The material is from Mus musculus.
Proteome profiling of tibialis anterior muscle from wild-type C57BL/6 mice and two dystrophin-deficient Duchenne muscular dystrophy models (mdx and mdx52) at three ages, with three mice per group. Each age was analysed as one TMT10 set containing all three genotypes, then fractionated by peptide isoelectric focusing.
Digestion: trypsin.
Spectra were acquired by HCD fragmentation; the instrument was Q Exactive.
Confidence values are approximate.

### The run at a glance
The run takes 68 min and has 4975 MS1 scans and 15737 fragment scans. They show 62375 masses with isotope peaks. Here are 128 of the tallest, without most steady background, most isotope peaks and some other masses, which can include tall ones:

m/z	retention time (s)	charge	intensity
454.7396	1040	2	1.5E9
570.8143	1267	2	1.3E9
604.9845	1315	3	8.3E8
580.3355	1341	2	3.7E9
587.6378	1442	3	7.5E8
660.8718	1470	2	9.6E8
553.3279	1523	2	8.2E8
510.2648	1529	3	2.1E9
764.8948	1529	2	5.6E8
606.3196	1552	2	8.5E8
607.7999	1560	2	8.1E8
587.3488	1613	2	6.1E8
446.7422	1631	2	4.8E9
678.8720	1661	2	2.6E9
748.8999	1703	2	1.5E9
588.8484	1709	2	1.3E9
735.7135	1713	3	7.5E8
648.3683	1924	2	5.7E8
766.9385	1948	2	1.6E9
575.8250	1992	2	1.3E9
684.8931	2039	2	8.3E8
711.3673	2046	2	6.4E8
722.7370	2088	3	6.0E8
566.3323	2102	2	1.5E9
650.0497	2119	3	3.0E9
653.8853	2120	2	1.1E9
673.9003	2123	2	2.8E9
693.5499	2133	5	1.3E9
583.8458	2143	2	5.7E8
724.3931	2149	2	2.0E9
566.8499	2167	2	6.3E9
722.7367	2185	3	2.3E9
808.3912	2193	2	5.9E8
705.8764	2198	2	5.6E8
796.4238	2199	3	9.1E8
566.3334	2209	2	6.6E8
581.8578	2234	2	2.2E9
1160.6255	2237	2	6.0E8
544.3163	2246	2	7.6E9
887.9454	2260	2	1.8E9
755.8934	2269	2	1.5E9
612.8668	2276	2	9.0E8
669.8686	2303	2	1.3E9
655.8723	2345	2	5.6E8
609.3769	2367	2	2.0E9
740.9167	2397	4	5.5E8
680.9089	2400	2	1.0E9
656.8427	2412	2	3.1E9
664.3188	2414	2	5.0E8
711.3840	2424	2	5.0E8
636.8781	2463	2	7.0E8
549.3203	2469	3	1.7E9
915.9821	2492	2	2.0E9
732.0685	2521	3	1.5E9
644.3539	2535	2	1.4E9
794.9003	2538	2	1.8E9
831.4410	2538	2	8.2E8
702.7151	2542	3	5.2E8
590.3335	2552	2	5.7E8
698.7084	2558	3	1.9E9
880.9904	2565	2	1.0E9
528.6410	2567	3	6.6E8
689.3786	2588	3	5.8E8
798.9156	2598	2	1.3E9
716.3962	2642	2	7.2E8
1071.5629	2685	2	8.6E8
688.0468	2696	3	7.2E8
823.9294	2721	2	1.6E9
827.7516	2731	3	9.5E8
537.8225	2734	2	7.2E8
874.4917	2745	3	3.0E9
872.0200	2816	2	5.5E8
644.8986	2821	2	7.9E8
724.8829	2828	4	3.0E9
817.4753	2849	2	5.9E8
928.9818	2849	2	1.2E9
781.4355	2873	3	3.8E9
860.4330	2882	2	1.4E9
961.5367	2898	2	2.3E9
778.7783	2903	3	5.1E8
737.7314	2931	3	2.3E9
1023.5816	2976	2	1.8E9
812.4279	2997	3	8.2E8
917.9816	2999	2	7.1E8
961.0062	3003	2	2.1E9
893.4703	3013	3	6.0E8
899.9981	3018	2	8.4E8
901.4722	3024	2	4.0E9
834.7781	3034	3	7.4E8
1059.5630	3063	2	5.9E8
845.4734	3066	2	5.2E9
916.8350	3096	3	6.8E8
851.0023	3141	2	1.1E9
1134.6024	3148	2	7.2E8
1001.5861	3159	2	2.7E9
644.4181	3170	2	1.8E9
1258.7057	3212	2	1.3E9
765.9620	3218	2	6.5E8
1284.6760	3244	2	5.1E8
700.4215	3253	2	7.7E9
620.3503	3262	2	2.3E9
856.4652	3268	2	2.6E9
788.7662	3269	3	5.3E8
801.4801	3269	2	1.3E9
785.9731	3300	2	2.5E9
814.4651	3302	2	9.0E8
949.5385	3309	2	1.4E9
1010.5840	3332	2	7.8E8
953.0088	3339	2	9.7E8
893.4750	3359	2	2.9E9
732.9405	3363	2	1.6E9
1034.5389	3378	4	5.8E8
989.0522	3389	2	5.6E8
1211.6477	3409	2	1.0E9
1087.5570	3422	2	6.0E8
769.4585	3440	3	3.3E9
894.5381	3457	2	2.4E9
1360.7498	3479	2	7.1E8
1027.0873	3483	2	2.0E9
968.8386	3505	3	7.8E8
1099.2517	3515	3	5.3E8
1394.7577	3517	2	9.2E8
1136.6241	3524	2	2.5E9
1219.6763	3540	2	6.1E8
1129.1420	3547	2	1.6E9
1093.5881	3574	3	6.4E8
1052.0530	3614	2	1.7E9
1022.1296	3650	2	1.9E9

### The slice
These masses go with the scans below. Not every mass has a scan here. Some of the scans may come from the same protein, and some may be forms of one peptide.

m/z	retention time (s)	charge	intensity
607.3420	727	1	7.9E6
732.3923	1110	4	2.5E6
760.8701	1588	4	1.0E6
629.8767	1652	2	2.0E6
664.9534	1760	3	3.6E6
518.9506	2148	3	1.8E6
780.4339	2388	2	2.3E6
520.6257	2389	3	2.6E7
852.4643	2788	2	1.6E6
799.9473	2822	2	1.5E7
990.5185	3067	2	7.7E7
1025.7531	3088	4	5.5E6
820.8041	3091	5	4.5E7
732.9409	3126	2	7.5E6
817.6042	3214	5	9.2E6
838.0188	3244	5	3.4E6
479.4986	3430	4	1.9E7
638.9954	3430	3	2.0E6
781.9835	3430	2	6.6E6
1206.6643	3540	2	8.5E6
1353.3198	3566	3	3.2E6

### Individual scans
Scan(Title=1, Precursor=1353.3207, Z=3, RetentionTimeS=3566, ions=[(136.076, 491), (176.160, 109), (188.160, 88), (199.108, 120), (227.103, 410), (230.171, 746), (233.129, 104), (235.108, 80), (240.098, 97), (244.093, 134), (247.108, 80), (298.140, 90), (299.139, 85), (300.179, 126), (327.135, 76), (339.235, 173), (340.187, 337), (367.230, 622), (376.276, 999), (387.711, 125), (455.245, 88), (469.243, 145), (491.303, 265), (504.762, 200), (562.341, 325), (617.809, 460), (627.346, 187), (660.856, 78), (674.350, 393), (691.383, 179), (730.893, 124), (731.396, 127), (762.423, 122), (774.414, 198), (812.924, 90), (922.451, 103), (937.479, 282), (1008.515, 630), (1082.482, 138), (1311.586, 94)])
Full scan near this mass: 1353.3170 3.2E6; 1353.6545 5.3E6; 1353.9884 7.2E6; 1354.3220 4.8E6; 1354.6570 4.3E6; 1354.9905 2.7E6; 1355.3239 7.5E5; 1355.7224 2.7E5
Suggested sequence: [+229.1629]-HPYFYAPELLYYAEQYNEILTQC[+57.0215]C[+57.0215]AEADK[+229.1629] 99%
Source protein: Albumin (Alb, P07724)
Peak assignments: 136.076 (immonium Y), 199.108 (PE-CO internal), 227.103 (PE internal), 230.171 (tag ion), 235.108 (YA internal), 244.093 (NE internal), 298.140 (APE internal), 299.139 (YY-CO internal), 327.135 (YY internal), 339.235 (a1), 340.187 (PEL internal), 367.230 (b1), 376.276 (y1), 387.711 (b4++), 469.243 (b5++), 491.303 (y2), 504.762 (b6++), 562.341 (y3), 617.809 (b8++), 627.346 (b3), 674.350 (b9++), 691.383 (y4), 730.893 (b10++), 731.396 (b10++ 13C), 762.423 (y5), 774.414 (b4), 922.451 (y6), 937.479 (b5), 1008.515 (b6), 1082.482 (y7), 1311.586 (y9)

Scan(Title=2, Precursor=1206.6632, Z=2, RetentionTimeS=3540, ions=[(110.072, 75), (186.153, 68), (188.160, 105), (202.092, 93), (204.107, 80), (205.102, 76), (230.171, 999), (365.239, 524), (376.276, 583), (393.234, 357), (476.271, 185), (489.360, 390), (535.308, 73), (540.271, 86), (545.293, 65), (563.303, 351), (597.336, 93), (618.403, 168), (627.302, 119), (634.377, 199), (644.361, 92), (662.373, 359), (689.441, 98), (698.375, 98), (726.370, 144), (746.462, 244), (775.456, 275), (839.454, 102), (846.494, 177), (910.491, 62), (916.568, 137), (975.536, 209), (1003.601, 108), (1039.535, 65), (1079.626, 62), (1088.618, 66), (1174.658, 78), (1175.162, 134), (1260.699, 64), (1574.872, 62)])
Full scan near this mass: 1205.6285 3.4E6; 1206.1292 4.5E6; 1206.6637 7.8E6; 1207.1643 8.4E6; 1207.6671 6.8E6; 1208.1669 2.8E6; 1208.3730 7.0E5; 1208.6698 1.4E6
Suggested sequence: [+229.1629]-YM[+15.9949]SVIAELEQSGLGAELK[+229.1629] 99%
Source protein: ATP synthase mitochondrial F1 complex assembly factor 1 (Atpaf1, Q811I0)
Peak assignments: 230.171 (tag ion), 365.239 (a1), 376.276 (y1), 393.234 (b1), 476.271 (b2-CH4SO), 489.360 (y2), 540.271 (b2), 563.303 (b3-CH4SO), 618.403 (y3), 627.302 (b3), 662.373 (b4-CH4SO), 689.441 (y4), 698.375 (a4), 726.370 (b4), 746.462 (y5), 775.456 (b5-CH4SO), 839.454 (b5), 846.494 (b6-CH4SO), 910.491 (b6), 916.568 (y7), 975.536 (b7-CH4SO), 1003.601 (y8), 1039.535 (b7), 1088.618 (b8-CH4SO), 1174.658 (precursor-CH4SO++), 1175.162 (precursor-CH4SO++ 13C), 1260.699 (y10)

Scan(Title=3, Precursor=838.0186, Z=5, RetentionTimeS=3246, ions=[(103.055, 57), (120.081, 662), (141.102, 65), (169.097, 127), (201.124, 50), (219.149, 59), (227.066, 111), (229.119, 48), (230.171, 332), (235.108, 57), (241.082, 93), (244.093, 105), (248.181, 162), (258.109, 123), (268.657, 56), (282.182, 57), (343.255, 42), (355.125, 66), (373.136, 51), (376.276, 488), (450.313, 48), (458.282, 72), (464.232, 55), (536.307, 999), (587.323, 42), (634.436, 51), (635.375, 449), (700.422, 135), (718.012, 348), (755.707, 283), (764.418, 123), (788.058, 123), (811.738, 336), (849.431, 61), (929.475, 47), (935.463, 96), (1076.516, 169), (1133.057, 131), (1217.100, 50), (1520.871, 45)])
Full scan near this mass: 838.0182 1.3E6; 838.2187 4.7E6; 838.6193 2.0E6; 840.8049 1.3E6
Suggested sequence: [+229.1629]-K[+100.0160]AHC[+57.0215]LSEVEHDTMPADLPAIAADFVEDQEVC[+57.0215]K[+229.1629] picked at isotope +2 40%
Source protein: Albumin (Alb, P07724), if the peptide is right
Peak assignments: 120.081 (immonium F), 141.102 (PA-CO internal), 169.097 (PA internal), 201.124 (LS internal), 229.119 (EV internal), 230.171 (tag ion), 244.093 (DQ internal), 258.109 (QE internal), 268.657 (y2++), 282.182 (LPA internal), 355.125 (EDQ-H2O internal), 373.136 (EDQ internal), 376.276 (y1), 458.282 (b1), 536.307 (y2), 635.375 (y3), 764.418 (y4)

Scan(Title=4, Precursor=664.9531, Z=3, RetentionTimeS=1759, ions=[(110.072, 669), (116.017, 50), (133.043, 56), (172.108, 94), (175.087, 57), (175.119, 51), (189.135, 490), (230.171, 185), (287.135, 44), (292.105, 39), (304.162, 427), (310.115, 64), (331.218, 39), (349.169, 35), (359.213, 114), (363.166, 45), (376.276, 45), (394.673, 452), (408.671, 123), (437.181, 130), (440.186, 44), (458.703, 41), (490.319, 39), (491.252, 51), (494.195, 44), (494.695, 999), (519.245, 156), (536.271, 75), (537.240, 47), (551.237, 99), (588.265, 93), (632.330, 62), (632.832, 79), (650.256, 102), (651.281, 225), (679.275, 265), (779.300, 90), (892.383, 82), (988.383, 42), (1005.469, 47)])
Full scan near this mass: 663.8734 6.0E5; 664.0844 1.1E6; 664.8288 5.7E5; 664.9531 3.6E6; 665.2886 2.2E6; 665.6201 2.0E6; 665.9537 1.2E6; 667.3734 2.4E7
Suggested sequence: [+229.1629]-EC[+57.0215]C[+57.0215]HGDLLEC[+57.0215]ADDR[+14.0157] 85%; else [+229.1629]-EC[+57.0215]C[+57.0215]HGDLLEC[+57.0215]ADD[+14.0157]R 5%
Positional isomers that this scan does not fully resolve.
Source protein: Albumin (Alb, P07724)
Peak assignments (top candidate): 110.072 (immonium H), 133.043 (immonium C(cam)), 172.108 (y1-NH3), 189.135 (y1), 230.171 (tag ion), 287.135 (y2-NH3), 304.162 (y2), 310.115 (HGD internal), 331.218 (a1), 359.213 (b1), 408.671 (b4++), 437.181 (b5++), 491.252 (a2), 494.695 (b6++), 519.245 (b2), 551.237 (b7++), 650.256 (y5), 651.281 (a3), 679.275 (b3), 779.300 (y6), 892.383 (y7), 988.383 (b6), 1005.469 (y8)

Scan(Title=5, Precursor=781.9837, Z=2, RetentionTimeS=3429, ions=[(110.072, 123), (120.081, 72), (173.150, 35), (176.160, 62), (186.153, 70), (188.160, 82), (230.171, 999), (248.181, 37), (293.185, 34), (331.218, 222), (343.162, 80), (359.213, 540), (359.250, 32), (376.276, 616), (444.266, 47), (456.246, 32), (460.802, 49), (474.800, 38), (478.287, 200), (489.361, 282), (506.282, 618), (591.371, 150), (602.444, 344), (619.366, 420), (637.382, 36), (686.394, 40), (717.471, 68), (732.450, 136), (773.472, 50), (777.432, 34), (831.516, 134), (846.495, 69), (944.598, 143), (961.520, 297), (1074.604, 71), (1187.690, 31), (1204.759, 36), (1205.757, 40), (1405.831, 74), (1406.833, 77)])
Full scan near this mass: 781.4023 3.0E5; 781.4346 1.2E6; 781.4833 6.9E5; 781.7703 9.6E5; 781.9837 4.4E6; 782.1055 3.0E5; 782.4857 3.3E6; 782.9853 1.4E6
Suggested sequence: [+229.1629]-EFIINDILK[+229.1629] 99%
Source protein: Vacuolar protein sorting 13D (Vps13d, B1ART2)
Peak assignments: 120.081 (immonium F), 230.171 (tag ion), 331.218 (a1), 343.162 (IND internal), 359.213 (b1), 359.250 (y1-NH3), 376.276 (y1), 456.246 (IIND internal), 478.287 (a2), 489.361 (y2), 506.282 (b2), 591.371 (a3), 602.444 (y3), 619.366 (b3), 717.471 (y4), 732.450 (b4), 773.472 (precursor-NH3++), 831.516 (y5), 846.495 (b5), 944.598 (y6), 961.520 (b6), 1074.604 (b7), 1187.690 (b8), 1204.759 (y8), 1205.757 (y8 13C)

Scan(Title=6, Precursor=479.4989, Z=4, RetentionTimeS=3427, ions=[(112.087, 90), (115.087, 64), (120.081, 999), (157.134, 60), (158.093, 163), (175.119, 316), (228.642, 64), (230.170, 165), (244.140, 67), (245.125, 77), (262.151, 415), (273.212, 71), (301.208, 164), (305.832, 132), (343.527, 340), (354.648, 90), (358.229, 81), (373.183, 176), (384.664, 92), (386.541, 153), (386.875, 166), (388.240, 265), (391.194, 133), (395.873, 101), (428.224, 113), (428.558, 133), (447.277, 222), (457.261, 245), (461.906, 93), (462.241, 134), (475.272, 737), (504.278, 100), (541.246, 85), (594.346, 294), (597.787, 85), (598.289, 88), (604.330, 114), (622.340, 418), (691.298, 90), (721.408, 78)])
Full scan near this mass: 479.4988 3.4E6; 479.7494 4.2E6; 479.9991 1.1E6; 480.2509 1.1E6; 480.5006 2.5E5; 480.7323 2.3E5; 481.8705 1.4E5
Suggested sequence: [+229.1629]-ASSFVLALEPELESR plus a calcium ion in place of two protons (+37.947 Da), site not determined 90%
Source protein: Dolichyl-diphosphooligosaccharide--protein glycosyltransferase subunit 1 (Rpn1, Q91YQ5)
Peak assignments: 112.087 (immonium R-NH3), 120.081 (immonium F), 158.093 (y1-NH3), 175.119 (y1), 230.170 (tag ion), 244.140 (y2-H2O), 245.125 (y2-NH3), 262.151 (y2), 273.212 (a1), 301.208 (b1), 373.183 (y3-H2O), 388.240 (b2), 391.194 (y3), 447.277 (a3), 457.261 (b3-H2O), 475.272 (b3), 504.278 (y4), 541.246 (y9++), 594.346 (a4), 597.787 (y10++), 598.289 (y10++ 13C), 604.330 (b4-H2O), 622.340 (b4), 721.408 (b5)

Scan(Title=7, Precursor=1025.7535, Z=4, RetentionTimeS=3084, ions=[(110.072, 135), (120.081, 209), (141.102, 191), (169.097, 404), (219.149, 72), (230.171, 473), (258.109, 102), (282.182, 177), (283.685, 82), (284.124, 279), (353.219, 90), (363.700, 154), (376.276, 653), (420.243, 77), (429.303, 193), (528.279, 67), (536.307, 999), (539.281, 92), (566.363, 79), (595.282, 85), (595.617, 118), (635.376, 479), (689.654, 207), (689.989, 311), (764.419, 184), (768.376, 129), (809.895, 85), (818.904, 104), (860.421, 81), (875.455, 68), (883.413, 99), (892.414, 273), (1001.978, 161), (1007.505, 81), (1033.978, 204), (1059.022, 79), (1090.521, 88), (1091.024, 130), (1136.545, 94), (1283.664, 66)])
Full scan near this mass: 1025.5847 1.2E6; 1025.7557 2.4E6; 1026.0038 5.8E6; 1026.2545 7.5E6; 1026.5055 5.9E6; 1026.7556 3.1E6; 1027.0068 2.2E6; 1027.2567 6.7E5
Suggested sequence: [+229.1629]-KAHC[+57.0215]LSEVEHDTM[+15.9949]PADLPAIAADFVEDQEVC[+57.0215]K[+229.1629] 98%
Source protein: Albumin (Alb, P07724)
Peak assignments: 110.072 (immonium H), 120.081 (immonium F), 141.102 (PA-CO internal), 169.097 (PA internal), 230.171 (tag ion), 258.109 (QE internal), 282.182 (LPA internal), 283.685 (b3++), 284.124 (PAD internal), 353.219 (PAIA internal), 363.700 (b4++), 376.276 (y1), 420.243 (b5++), 429.303 (b2), 528.279 (b7++), 536.307 (y2), 539.281 (PAIAAD internal), 566.363 (b3), 595.282 (b13+++), 595.617 (b13+++ 13C), 635.376 (y3), 689.654 (b16+++), 689.989 (b16+++ 13C), 764.419 (y4), 768.376 (b11++), 809.895 (b12-H2O++), 818.904 (b12++), 875.455 (y5-NH3), 883.413 (b13-H2O++), 892.414 (b13++), 1007.505 (y6), 1033.978 (b16++), 1090.521 (b17++), 1091.024 (b17++ 13C), 1136.545 (y7), 1283.664 (b9)

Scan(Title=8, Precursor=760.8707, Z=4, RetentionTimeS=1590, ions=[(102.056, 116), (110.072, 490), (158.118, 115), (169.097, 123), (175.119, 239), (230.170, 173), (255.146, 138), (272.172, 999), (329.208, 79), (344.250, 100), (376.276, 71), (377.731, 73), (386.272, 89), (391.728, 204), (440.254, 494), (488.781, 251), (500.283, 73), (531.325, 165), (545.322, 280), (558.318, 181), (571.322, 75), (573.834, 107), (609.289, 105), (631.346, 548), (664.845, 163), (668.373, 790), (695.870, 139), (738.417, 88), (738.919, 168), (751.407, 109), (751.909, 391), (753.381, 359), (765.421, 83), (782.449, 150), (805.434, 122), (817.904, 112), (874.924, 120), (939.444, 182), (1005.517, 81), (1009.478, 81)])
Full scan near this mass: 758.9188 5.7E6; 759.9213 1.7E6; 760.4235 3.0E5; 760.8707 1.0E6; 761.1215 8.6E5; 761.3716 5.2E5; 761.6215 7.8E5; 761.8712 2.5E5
Suggested sequence: [+229.1629]-RPGGAGGPPIGDEDEGGEASAEHPAVEPR 99%
Source protein: Protein phosphatase 1 regulatory subunit 12C (Ppp1r12c, Q3UMT1)
Peak assignments: 102.056 (immonium E), 110.072 (immonium H), 169.097 (PA internal), 175.119 (y1), 230.170 (tag ion), 255.146 (y2-NH3), 272.172 (y2), 386.272 (b1), 391.728 (b7++), 440.254 (b8++), 488.781 (b9++), 500.283 (y4), 545.322 (b10++), 571.322 (y5), 573.834 (b11++), 609.289 (PPIGDE internal), 631.346 (b12++), 668.373 (y6), 695.870 (b13++), 753.381 (b14++), 765.421 (b7-NH3), 782.449 (b7), 805.434 (y7), 817.904 (b15++), 874.924 (b17++), 939.444 (b18++), 1005.517 (y9), 1009.478 (b20-H2O++)

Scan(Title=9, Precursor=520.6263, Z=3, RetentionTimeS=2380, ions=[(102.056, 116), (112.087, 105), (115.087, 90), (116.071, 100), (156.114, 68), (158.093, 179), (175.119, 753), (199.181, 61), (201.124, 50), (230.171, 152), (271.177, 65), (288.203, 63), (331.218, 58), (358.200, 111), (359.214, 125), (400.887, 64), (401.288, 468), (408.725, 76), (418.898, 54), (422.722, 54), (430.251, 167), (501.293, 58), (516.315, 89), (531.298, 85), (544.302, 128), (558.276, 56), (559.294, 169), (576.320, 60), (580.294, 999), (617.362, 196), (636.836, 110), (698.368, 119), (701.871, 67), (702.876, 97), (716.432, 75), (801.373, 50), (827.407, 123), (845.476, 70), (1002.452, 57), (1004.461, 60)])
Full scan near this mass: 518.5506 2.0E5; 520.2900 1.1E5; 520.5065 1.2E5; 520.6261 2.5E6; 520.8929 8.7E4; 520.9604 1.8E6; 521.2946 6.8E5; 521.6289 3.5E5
Suggested sequence: [+229.1629]-EAEREVTDLLR 99%
Source protein: Laminin subunit gamma-1 (Lamc1, P02468)
Peak assignments: 102.056 (immonium E), 112.087 (immonium R-NH3), 158.093 (y1-NH3), 175.119 (y1), 201.124 (VT internal), 230.171 (tag ion), 271.177 (y2-NH3), 288.203 (y2), 331.218 (a1), 358.200 (b4++), 359.214 (b1), 401.288 (y3), 422.722 (b5++), 430.251 (b2), 501.293 (y8++), 516.315 (y4), 531.298 (a3), 559.294 (b3), 580.294 (b8++), 617.362 (y5), 636.836 (b9++), 698.368 (b4-NH3), 716.432 (y6), 827.407 (b5-NH3), 845.476 (y7)

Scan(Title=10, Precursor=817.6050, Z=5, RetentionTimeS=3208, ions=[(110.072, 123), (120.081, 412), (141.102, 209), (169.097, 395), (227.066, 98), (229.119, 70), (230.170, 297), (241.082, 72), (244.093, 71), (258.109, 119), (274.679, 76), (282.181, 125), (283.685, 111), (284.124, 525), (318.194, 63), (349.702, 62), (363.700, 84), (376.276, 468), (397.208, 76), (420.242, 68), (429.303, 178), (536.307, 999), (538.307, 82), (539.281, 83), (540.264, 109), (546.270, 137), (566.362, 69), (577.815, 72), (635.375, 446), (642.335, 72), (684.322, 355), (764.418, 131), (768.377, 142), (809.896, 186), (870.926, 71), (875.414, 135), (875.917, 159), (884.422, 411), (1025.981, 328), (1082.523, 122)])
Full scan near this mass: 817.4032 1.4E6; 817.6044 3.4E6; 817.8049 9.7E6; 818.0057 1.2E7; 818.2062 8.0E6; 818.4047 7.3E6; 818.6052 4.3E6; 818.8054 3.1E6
Compared with scan 7, this peptide measures about 16.00 Da lighter. Recurring here: scan 7's b3++, b4++, b5++, b11++, y1, y2, y3 and y4. Shifted by that mass, divided by the ion's charge: scan 7's b13++ to 884.422, b16++ to 1025.981, b16+++ to 684.322, b17++ to 1082.523.
Suggested sequence: [+229.1629]-KAHC[+57.0215]LSEVEHDTMPADLPAIAADFVEDQEVC[+57.0215]K[+229.1629] 90%
Source protein: Albumin (Alb, P07724)
Peak assignments: 110.072 (immonium H), 120.081 (immonium F), 141.102 (PA-CO internal), 169.097 (PA internal), 229.119 (EV internal), 230.170 (tag ion), 244.093 (DQ internal), 258.109 (QE internal), 274.679 (b3-H2O++), 282.181 (LPA internal), 283.685 (b3++), 284.124 (PAD internal), 318.194 (y3++), 363.700 (b4++), 376.276 (y1), 397.208 (PADL internal), 420.242 (b5++), 429.303 (b2), 536.307 (y2), 539.281 (PAIAAD internal), 546.270 (b12+++), 566.362 (b3), 577.815 (b8++), 635.375 (y3), 642.335 (b9++), 684.322 (b16+++), 764.418 (y4), 768.377 (b11++), 809.896 (b12-H2O++), 875.414 (b13-H2O++), 875.917 (b13-NH3++), 884.422 (b13++), 1025.981 (b16++), 1082.523 (b17++)

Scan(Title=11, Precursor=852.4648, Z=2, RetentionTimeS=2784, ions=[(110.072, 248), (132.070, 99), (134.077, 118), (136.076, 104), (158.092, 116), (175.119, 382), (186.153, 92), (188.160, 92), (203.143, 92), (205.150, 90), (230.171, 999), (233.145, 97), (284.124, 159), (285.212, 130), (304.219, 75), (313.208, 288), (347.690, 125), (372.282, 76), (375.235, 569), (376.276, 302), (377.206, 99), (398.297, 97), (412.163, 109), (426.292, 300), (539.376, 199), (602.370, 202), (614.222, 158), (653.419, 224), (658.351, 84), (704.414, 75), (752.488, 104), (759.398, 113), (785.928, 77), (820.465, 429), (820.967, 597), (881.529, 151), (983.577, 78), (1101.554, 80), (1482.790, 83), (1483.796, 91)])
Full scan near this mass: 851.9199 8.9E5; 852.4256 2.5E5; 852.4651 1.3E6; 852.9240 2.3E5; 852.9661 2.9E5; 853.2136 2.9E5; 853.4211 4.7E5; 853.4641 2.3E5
Suggested sequence: [+229.1629]-M[+15.9949]LLNVETPADVTR 99%
Source protein: Ribosomal oxygenase 2 (Riox2, Q8CD15)
Peak assignments: 158.092 (y1-NH3), 175.119 (y1), 230.171 (tag ion), 375.235 (y3), 377.206 (b1), 426.292 (b2-CH4SO), 539.376 (b3-CH4SO), 653.419 (b4-CH4SO), 658.351 (y6), 752.488 (b5-CH4SO), 759.398 (y7), 820.465 (precursor-CH4SO++), 820.967 (precursor-CH4SO++ 13C), 881.529 (b6-CH4SO), 1101.554 (y10)

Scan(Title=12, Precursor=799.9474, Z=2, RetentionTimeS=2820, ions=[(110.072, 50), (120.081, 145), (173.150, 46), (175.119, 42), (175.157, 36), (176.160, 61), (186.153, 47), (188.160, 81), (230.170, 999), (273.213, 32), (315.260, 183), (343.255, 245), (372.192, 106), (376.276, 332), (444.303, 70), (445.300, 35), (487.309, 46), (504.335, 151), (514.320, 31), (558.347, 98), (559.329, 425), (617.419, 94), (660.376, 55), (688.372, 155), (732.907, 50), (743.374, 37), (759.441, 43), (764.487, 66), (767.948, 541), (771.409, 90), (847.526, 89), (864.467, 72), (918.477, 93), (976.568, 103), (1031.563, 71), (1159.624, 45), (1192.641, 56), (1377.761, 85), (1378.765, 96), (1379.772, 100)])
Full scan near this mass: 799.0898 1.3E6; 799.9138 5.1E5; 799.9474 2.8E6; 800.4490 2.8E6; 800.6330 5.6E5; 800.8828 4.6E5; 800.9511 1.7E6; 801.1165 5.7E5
Suggested sequence: [+229.1629]-LTDEM[+15.9949]FLQK[+229.1629] 99%
Source protein: Protein phosphatase 1F (Ppm1f, Q8CGA0)
Peak assignments: 120.081 (immonium F), 230.170 (tag ion), 315.260 (a1), 343.255 (b1), 376.276 (y1), 444.303 (b2), 487.309 (y2-NH3), 504.335 (y2), 559.329 (b3), 617.419 (y3), 660.376 (a4), 688.372 (b4), 764.487 (y4), 767.948 (precursor-CH4SO++), 771.409 (b5-CH4SO), 847.526 (y5-CH4SO), 918.477 (b6-CH4SO), 976.568 (y6-CH4SO), 1031.563 (b7-CH4SO), 1159.624 (b8-CH4SO), 1192.641 (y8-CH4SO)

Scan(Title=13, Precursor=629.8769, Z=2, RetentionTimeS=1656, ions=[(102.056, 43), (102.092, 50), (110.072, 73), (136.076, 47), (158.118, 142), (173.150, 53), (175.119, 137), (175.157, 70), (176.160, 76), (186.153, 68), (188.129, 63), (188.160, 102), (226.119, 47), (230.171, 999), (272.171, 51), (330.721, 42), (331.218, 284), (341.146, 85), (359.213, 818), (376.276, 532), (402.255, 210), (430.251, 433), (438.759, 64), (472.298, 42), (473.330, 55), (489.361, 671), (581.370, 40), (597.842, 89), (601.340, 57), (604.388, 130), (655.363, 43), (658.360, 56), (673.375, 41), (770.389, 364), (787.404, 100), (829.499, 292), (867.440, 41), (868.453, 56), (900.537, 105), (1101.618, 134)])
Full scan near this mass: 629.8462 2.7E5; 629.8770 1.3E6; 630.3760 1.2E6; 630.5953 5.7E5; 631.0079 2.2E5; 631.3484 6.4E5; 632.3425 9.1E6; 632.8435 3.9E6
Suggested sequence: [+229.1629]-EAPQDIK[+229.1629] 99%
Source protein: Complex I assembly factor TMEM126B, mitochondrial (Tmem126b, Q9D1R1)
Peak assignments: 102.056 (immonium E), 226.119 (PQ internal), 230.171 (tag ion), 331.218 (a1), 341.146 (PQD internal), 359.213 (b1), 376.276 (y1), 402.255 (a2), 430.251 (b2), 489.361 (y2), 604.388 (y3), 655.363 (b4), 770.389 (b5), 829.499 (y5), 900.537 (y6)

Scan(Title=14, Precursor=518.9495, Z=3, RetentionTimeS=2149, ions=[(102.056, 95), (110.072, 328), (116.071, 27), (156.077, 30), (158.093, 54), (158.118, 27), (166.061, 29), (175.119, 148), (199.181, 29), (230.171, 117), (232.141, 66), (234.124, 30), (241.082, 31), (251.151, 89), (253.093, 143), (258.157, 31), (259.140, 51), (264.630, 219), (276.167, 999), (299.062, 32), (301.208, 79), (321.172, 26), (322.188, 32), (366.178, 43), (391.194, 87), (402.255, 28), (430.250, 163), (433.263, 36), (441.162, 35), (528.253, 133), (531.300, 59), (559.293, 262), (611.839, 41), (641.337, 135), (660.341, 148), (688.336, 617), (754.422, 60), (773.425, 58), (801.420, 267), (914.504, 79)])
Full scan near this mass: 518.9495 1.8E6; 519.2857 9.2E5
Suggested sequence: [+229.1629]-AEEELLLHDTR 99%
Source protein: Protein phosphatase 1 regulatory subunit 12C (Ppp1r12c, Q3UMT1)
Peak assignments: 102.056 (immonium E), 110.072 (immonium H), 158.093 (y1-NH3), 175.119 (y1), 230.171 (tag ion), 251.151 (LH internal), 253.093 (HD internal), 258.157 (y2-H2O), 259.140 (y2-NH3), 264.630 (y4++), 276.167 (y2), 301.208 (b1), 321.172 (y5++), 366.178 (LHD internal), 391.194 (y3), 402.255 (a2), 430.250 (b2), 528.253 (y4), 531.300 (a3), 559.293 (b3), 641.337 (y5), 660.341 (a4), 688.336 (b4), 754.422 (y6), 773.425 (a5), 801.420 (b5), 914.504 (b6)

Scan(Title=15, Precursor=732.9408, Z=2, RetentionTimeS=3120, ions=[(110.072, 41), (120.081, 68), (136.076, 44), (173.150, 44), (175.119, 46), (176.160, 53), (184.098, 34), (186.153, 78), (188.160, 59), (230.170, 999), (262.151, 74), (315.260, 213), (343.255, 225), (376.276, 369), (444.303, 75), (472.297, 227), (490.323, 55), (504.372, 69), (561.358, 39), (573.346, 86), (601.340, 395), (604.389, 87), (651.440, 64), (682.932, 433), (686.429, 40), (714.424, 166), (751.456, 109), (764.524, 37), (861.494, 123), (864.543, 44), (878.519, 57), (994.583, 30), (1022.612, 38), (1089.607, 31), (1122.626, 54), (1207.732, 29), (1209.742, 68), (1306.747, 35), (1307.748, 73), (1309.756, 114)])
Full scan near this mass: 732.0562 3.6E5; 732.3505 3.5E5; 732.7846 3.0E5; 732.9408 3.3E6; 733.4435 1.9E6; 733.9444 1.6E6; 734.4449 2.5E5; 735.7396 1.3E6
Suggested sequence: [+229.1629]-IEEIFK[+100.0160]K[+229.1629] 90%
Source protein: Creatine kinase M-type (Ckm, P07310)
Peak assignments: 120.081 (immonium F), 230.170 (tag ion), 315.260 (a1), 343.255 (b1), 376.276 (y1), 444.303 (a2), 472.297 (b2), 573.346 (a3), 601.340 (b3), 604.389 (y2), 686.429 (a4), 714.424 (b4), 751.456 (y3), 861.494 (b5), 864.543 (y4), 1089.607 (b6), 1122.626 (y6)

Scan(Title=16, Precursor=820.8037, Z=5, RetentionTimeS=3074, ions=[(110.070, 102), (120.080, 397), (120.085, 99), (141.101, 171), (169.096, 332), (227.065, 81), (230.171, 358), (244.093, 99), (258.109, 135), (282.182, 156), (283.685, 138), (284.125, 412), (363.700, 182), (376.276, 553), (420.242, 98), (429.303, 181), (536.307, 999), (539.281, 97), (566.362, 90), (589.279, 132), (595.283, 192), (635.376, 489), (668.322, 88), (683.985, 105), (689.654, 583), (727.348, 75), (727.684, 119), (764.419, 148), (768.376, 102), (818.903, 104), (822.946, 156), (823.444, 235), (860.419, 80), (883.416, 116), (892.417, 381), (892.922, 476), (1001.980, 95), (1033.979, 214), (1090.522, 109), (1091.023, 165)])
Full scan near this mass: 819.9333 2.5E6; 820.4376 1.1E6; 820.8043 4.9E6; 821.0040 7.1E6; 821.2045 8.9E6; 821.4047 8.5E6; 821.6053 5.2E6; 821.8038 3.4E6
Same neutral mass as scan 7, in a different charge state and at about the same time. The peaks in common include scan 7's b13+++, b16++, b16+++, b17++, y1, y2, y3 and y4.
Suggested sequence: [+229.1629]-KAHC[+57.0215]LSEVEHDTM[+15.9949]PADLPAIAADFVEDQEVC[+57.0215]K[+229.1629] 90%
Source protein: Albumin (Alb, P07724)
Peak assignments: 110.070 (immonium H), 120.080 (immonium F), 141.101 (PA-CO internal), 169.096 (PA internal), 230.171 (tag ion), 244.093 (DQ internal), 258.109 (QE internal), 282.182 (LPA internal), 283.685 (b3++), 284.125 (PAD internal), 363.700 (b4++), 376.276 (y1), 420.242 (b5++), 429.303 (b2), 536.307 (y2), 539.281 (PAIAAD internal), 566.362 (b3), 595.283 (b13+++), 635.376 (y3), 689.654 (b16+++), 727.348 (b17+++), 727.684 (b17+++ 13C), 764.419 (y4), 768.376 (b11++), 818.903 (b12++), 883.416 (b13-H2O++), 892.417 (b13++), 892.922 (b13++ 13C), 1033.979 (b16++), 1090.522 (b17++), 1091.023 (b17++ 13C)

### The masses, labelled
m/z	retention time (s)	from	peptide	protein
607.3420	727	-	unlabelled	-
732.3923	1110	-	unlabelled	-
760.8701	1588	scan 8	[+229.1629]-RPGGAGGPPIGDEDEGGEASAEHPAVEPR	Ppp1r12c
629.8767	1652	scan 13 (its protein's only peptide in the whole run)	[+229.1629]-EAPQDIK[+229.1629]	Tmem126b (rests on one peptide)
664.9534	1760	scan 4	[+229.1629]-EC[+57.0215]C[+57.0215]HGDLLEC[+57.0215]ADDR[+14.0157] (site uncertain)	Alb
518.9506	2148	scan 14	[+229.1629]-AEEELLLHDTR	Ppp1r12c
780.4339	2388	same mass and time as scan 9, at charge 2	[+229.1629]-EAEREVTDLLR	Lamc1
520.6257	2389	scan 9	[+229.1629]-EAEREVTDLLR	Lamc1
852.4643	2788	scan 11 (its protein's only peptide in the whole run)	[+229.1629]-M[+15.9949]LLNVETPADVTR	Riox2 (rests on one peptide)
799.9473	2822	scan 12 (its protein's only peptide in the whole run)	[+229.1629]-LTDEM[+15.9949]FLQK[+229.1629]	Ppm1f (rests on one peptide)
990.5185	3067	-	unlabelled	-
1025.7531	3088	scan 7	[+229.1629]-KAHC[+57.0215]LSEVEHDTM[+15.9949]PADLPAIAADFVEDQEVC[+57.0215]K[+229.1629]	Alb
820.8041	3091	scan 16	[+229.1629]-KAHC[+57.0215]LSEVEHDTM[+15.9949]PADLPAIAADFVEDQEVC[+57.0215]K[+229.1629]	Alb
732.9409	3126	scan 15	[+229.1629]-IEEIFK[+100.0160]K[+229.1629]	Ckm
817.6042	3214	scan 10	[+229.1629]-KAHC[+57.0215]LSEVEHDTMPADLPAIAADFVEDQEVC[+57.0215]K[+229.1629]	Alb
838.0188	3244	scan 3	[+229.1629]-K[+100.0160]AHC[+57.0215]LSEVEHDTMPADLPAIAADFVEDQEVC[+57.0215]K[+229.1629] picked at isotope +2 (only a guess)	Alb, if the peptide is right
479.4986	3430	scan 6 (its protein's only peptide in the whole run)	[+229.1629]-ASSFVLALEPELESR, carrying a calcium ion in place of two protons (+37.947 Da) at an undetermined site	Rpn1 (rests on one peptide)
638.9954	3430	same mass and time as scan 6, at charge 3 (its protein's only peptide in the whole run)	[+229.1629]-ASSFVLALEPELESR and a calcium ion in place of two protons (+37.947 Da), position not fixed by the fragments	Rpn1 (rests on one peptide)
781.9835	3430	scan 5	[+229.1629]-EFIINDILK[+229.1629]	Vps13d
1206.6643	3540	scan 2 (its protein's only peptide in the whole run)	[+229.1629]-YM[+15.9949]SVIAELEQSGLGAELK[+229.1629]	Atpaf1 (rests on one peptide)
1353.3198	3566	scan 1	[+229.1629]-HPYFYAPELLYYAEQYNEILTQC[+57.0215]C[+57.0215]AEADK[+229.1629]	Alb

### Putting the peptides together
- Scans 1, 4, 7, 10 and 16: 3 peptides of Albumin (Alb, P07724). These scans cover residues 170-198, 268-281 and 310-341 of its 608 residues. Scan 3 may belong here too.
- Scans 8 and 14: 2 peptides of Protein phosphatase 1 regulatory subunit 12C (Ppp1r12c, Q3UMT1). These scans cover residues 204-214 and 368-396 of its 782 residues.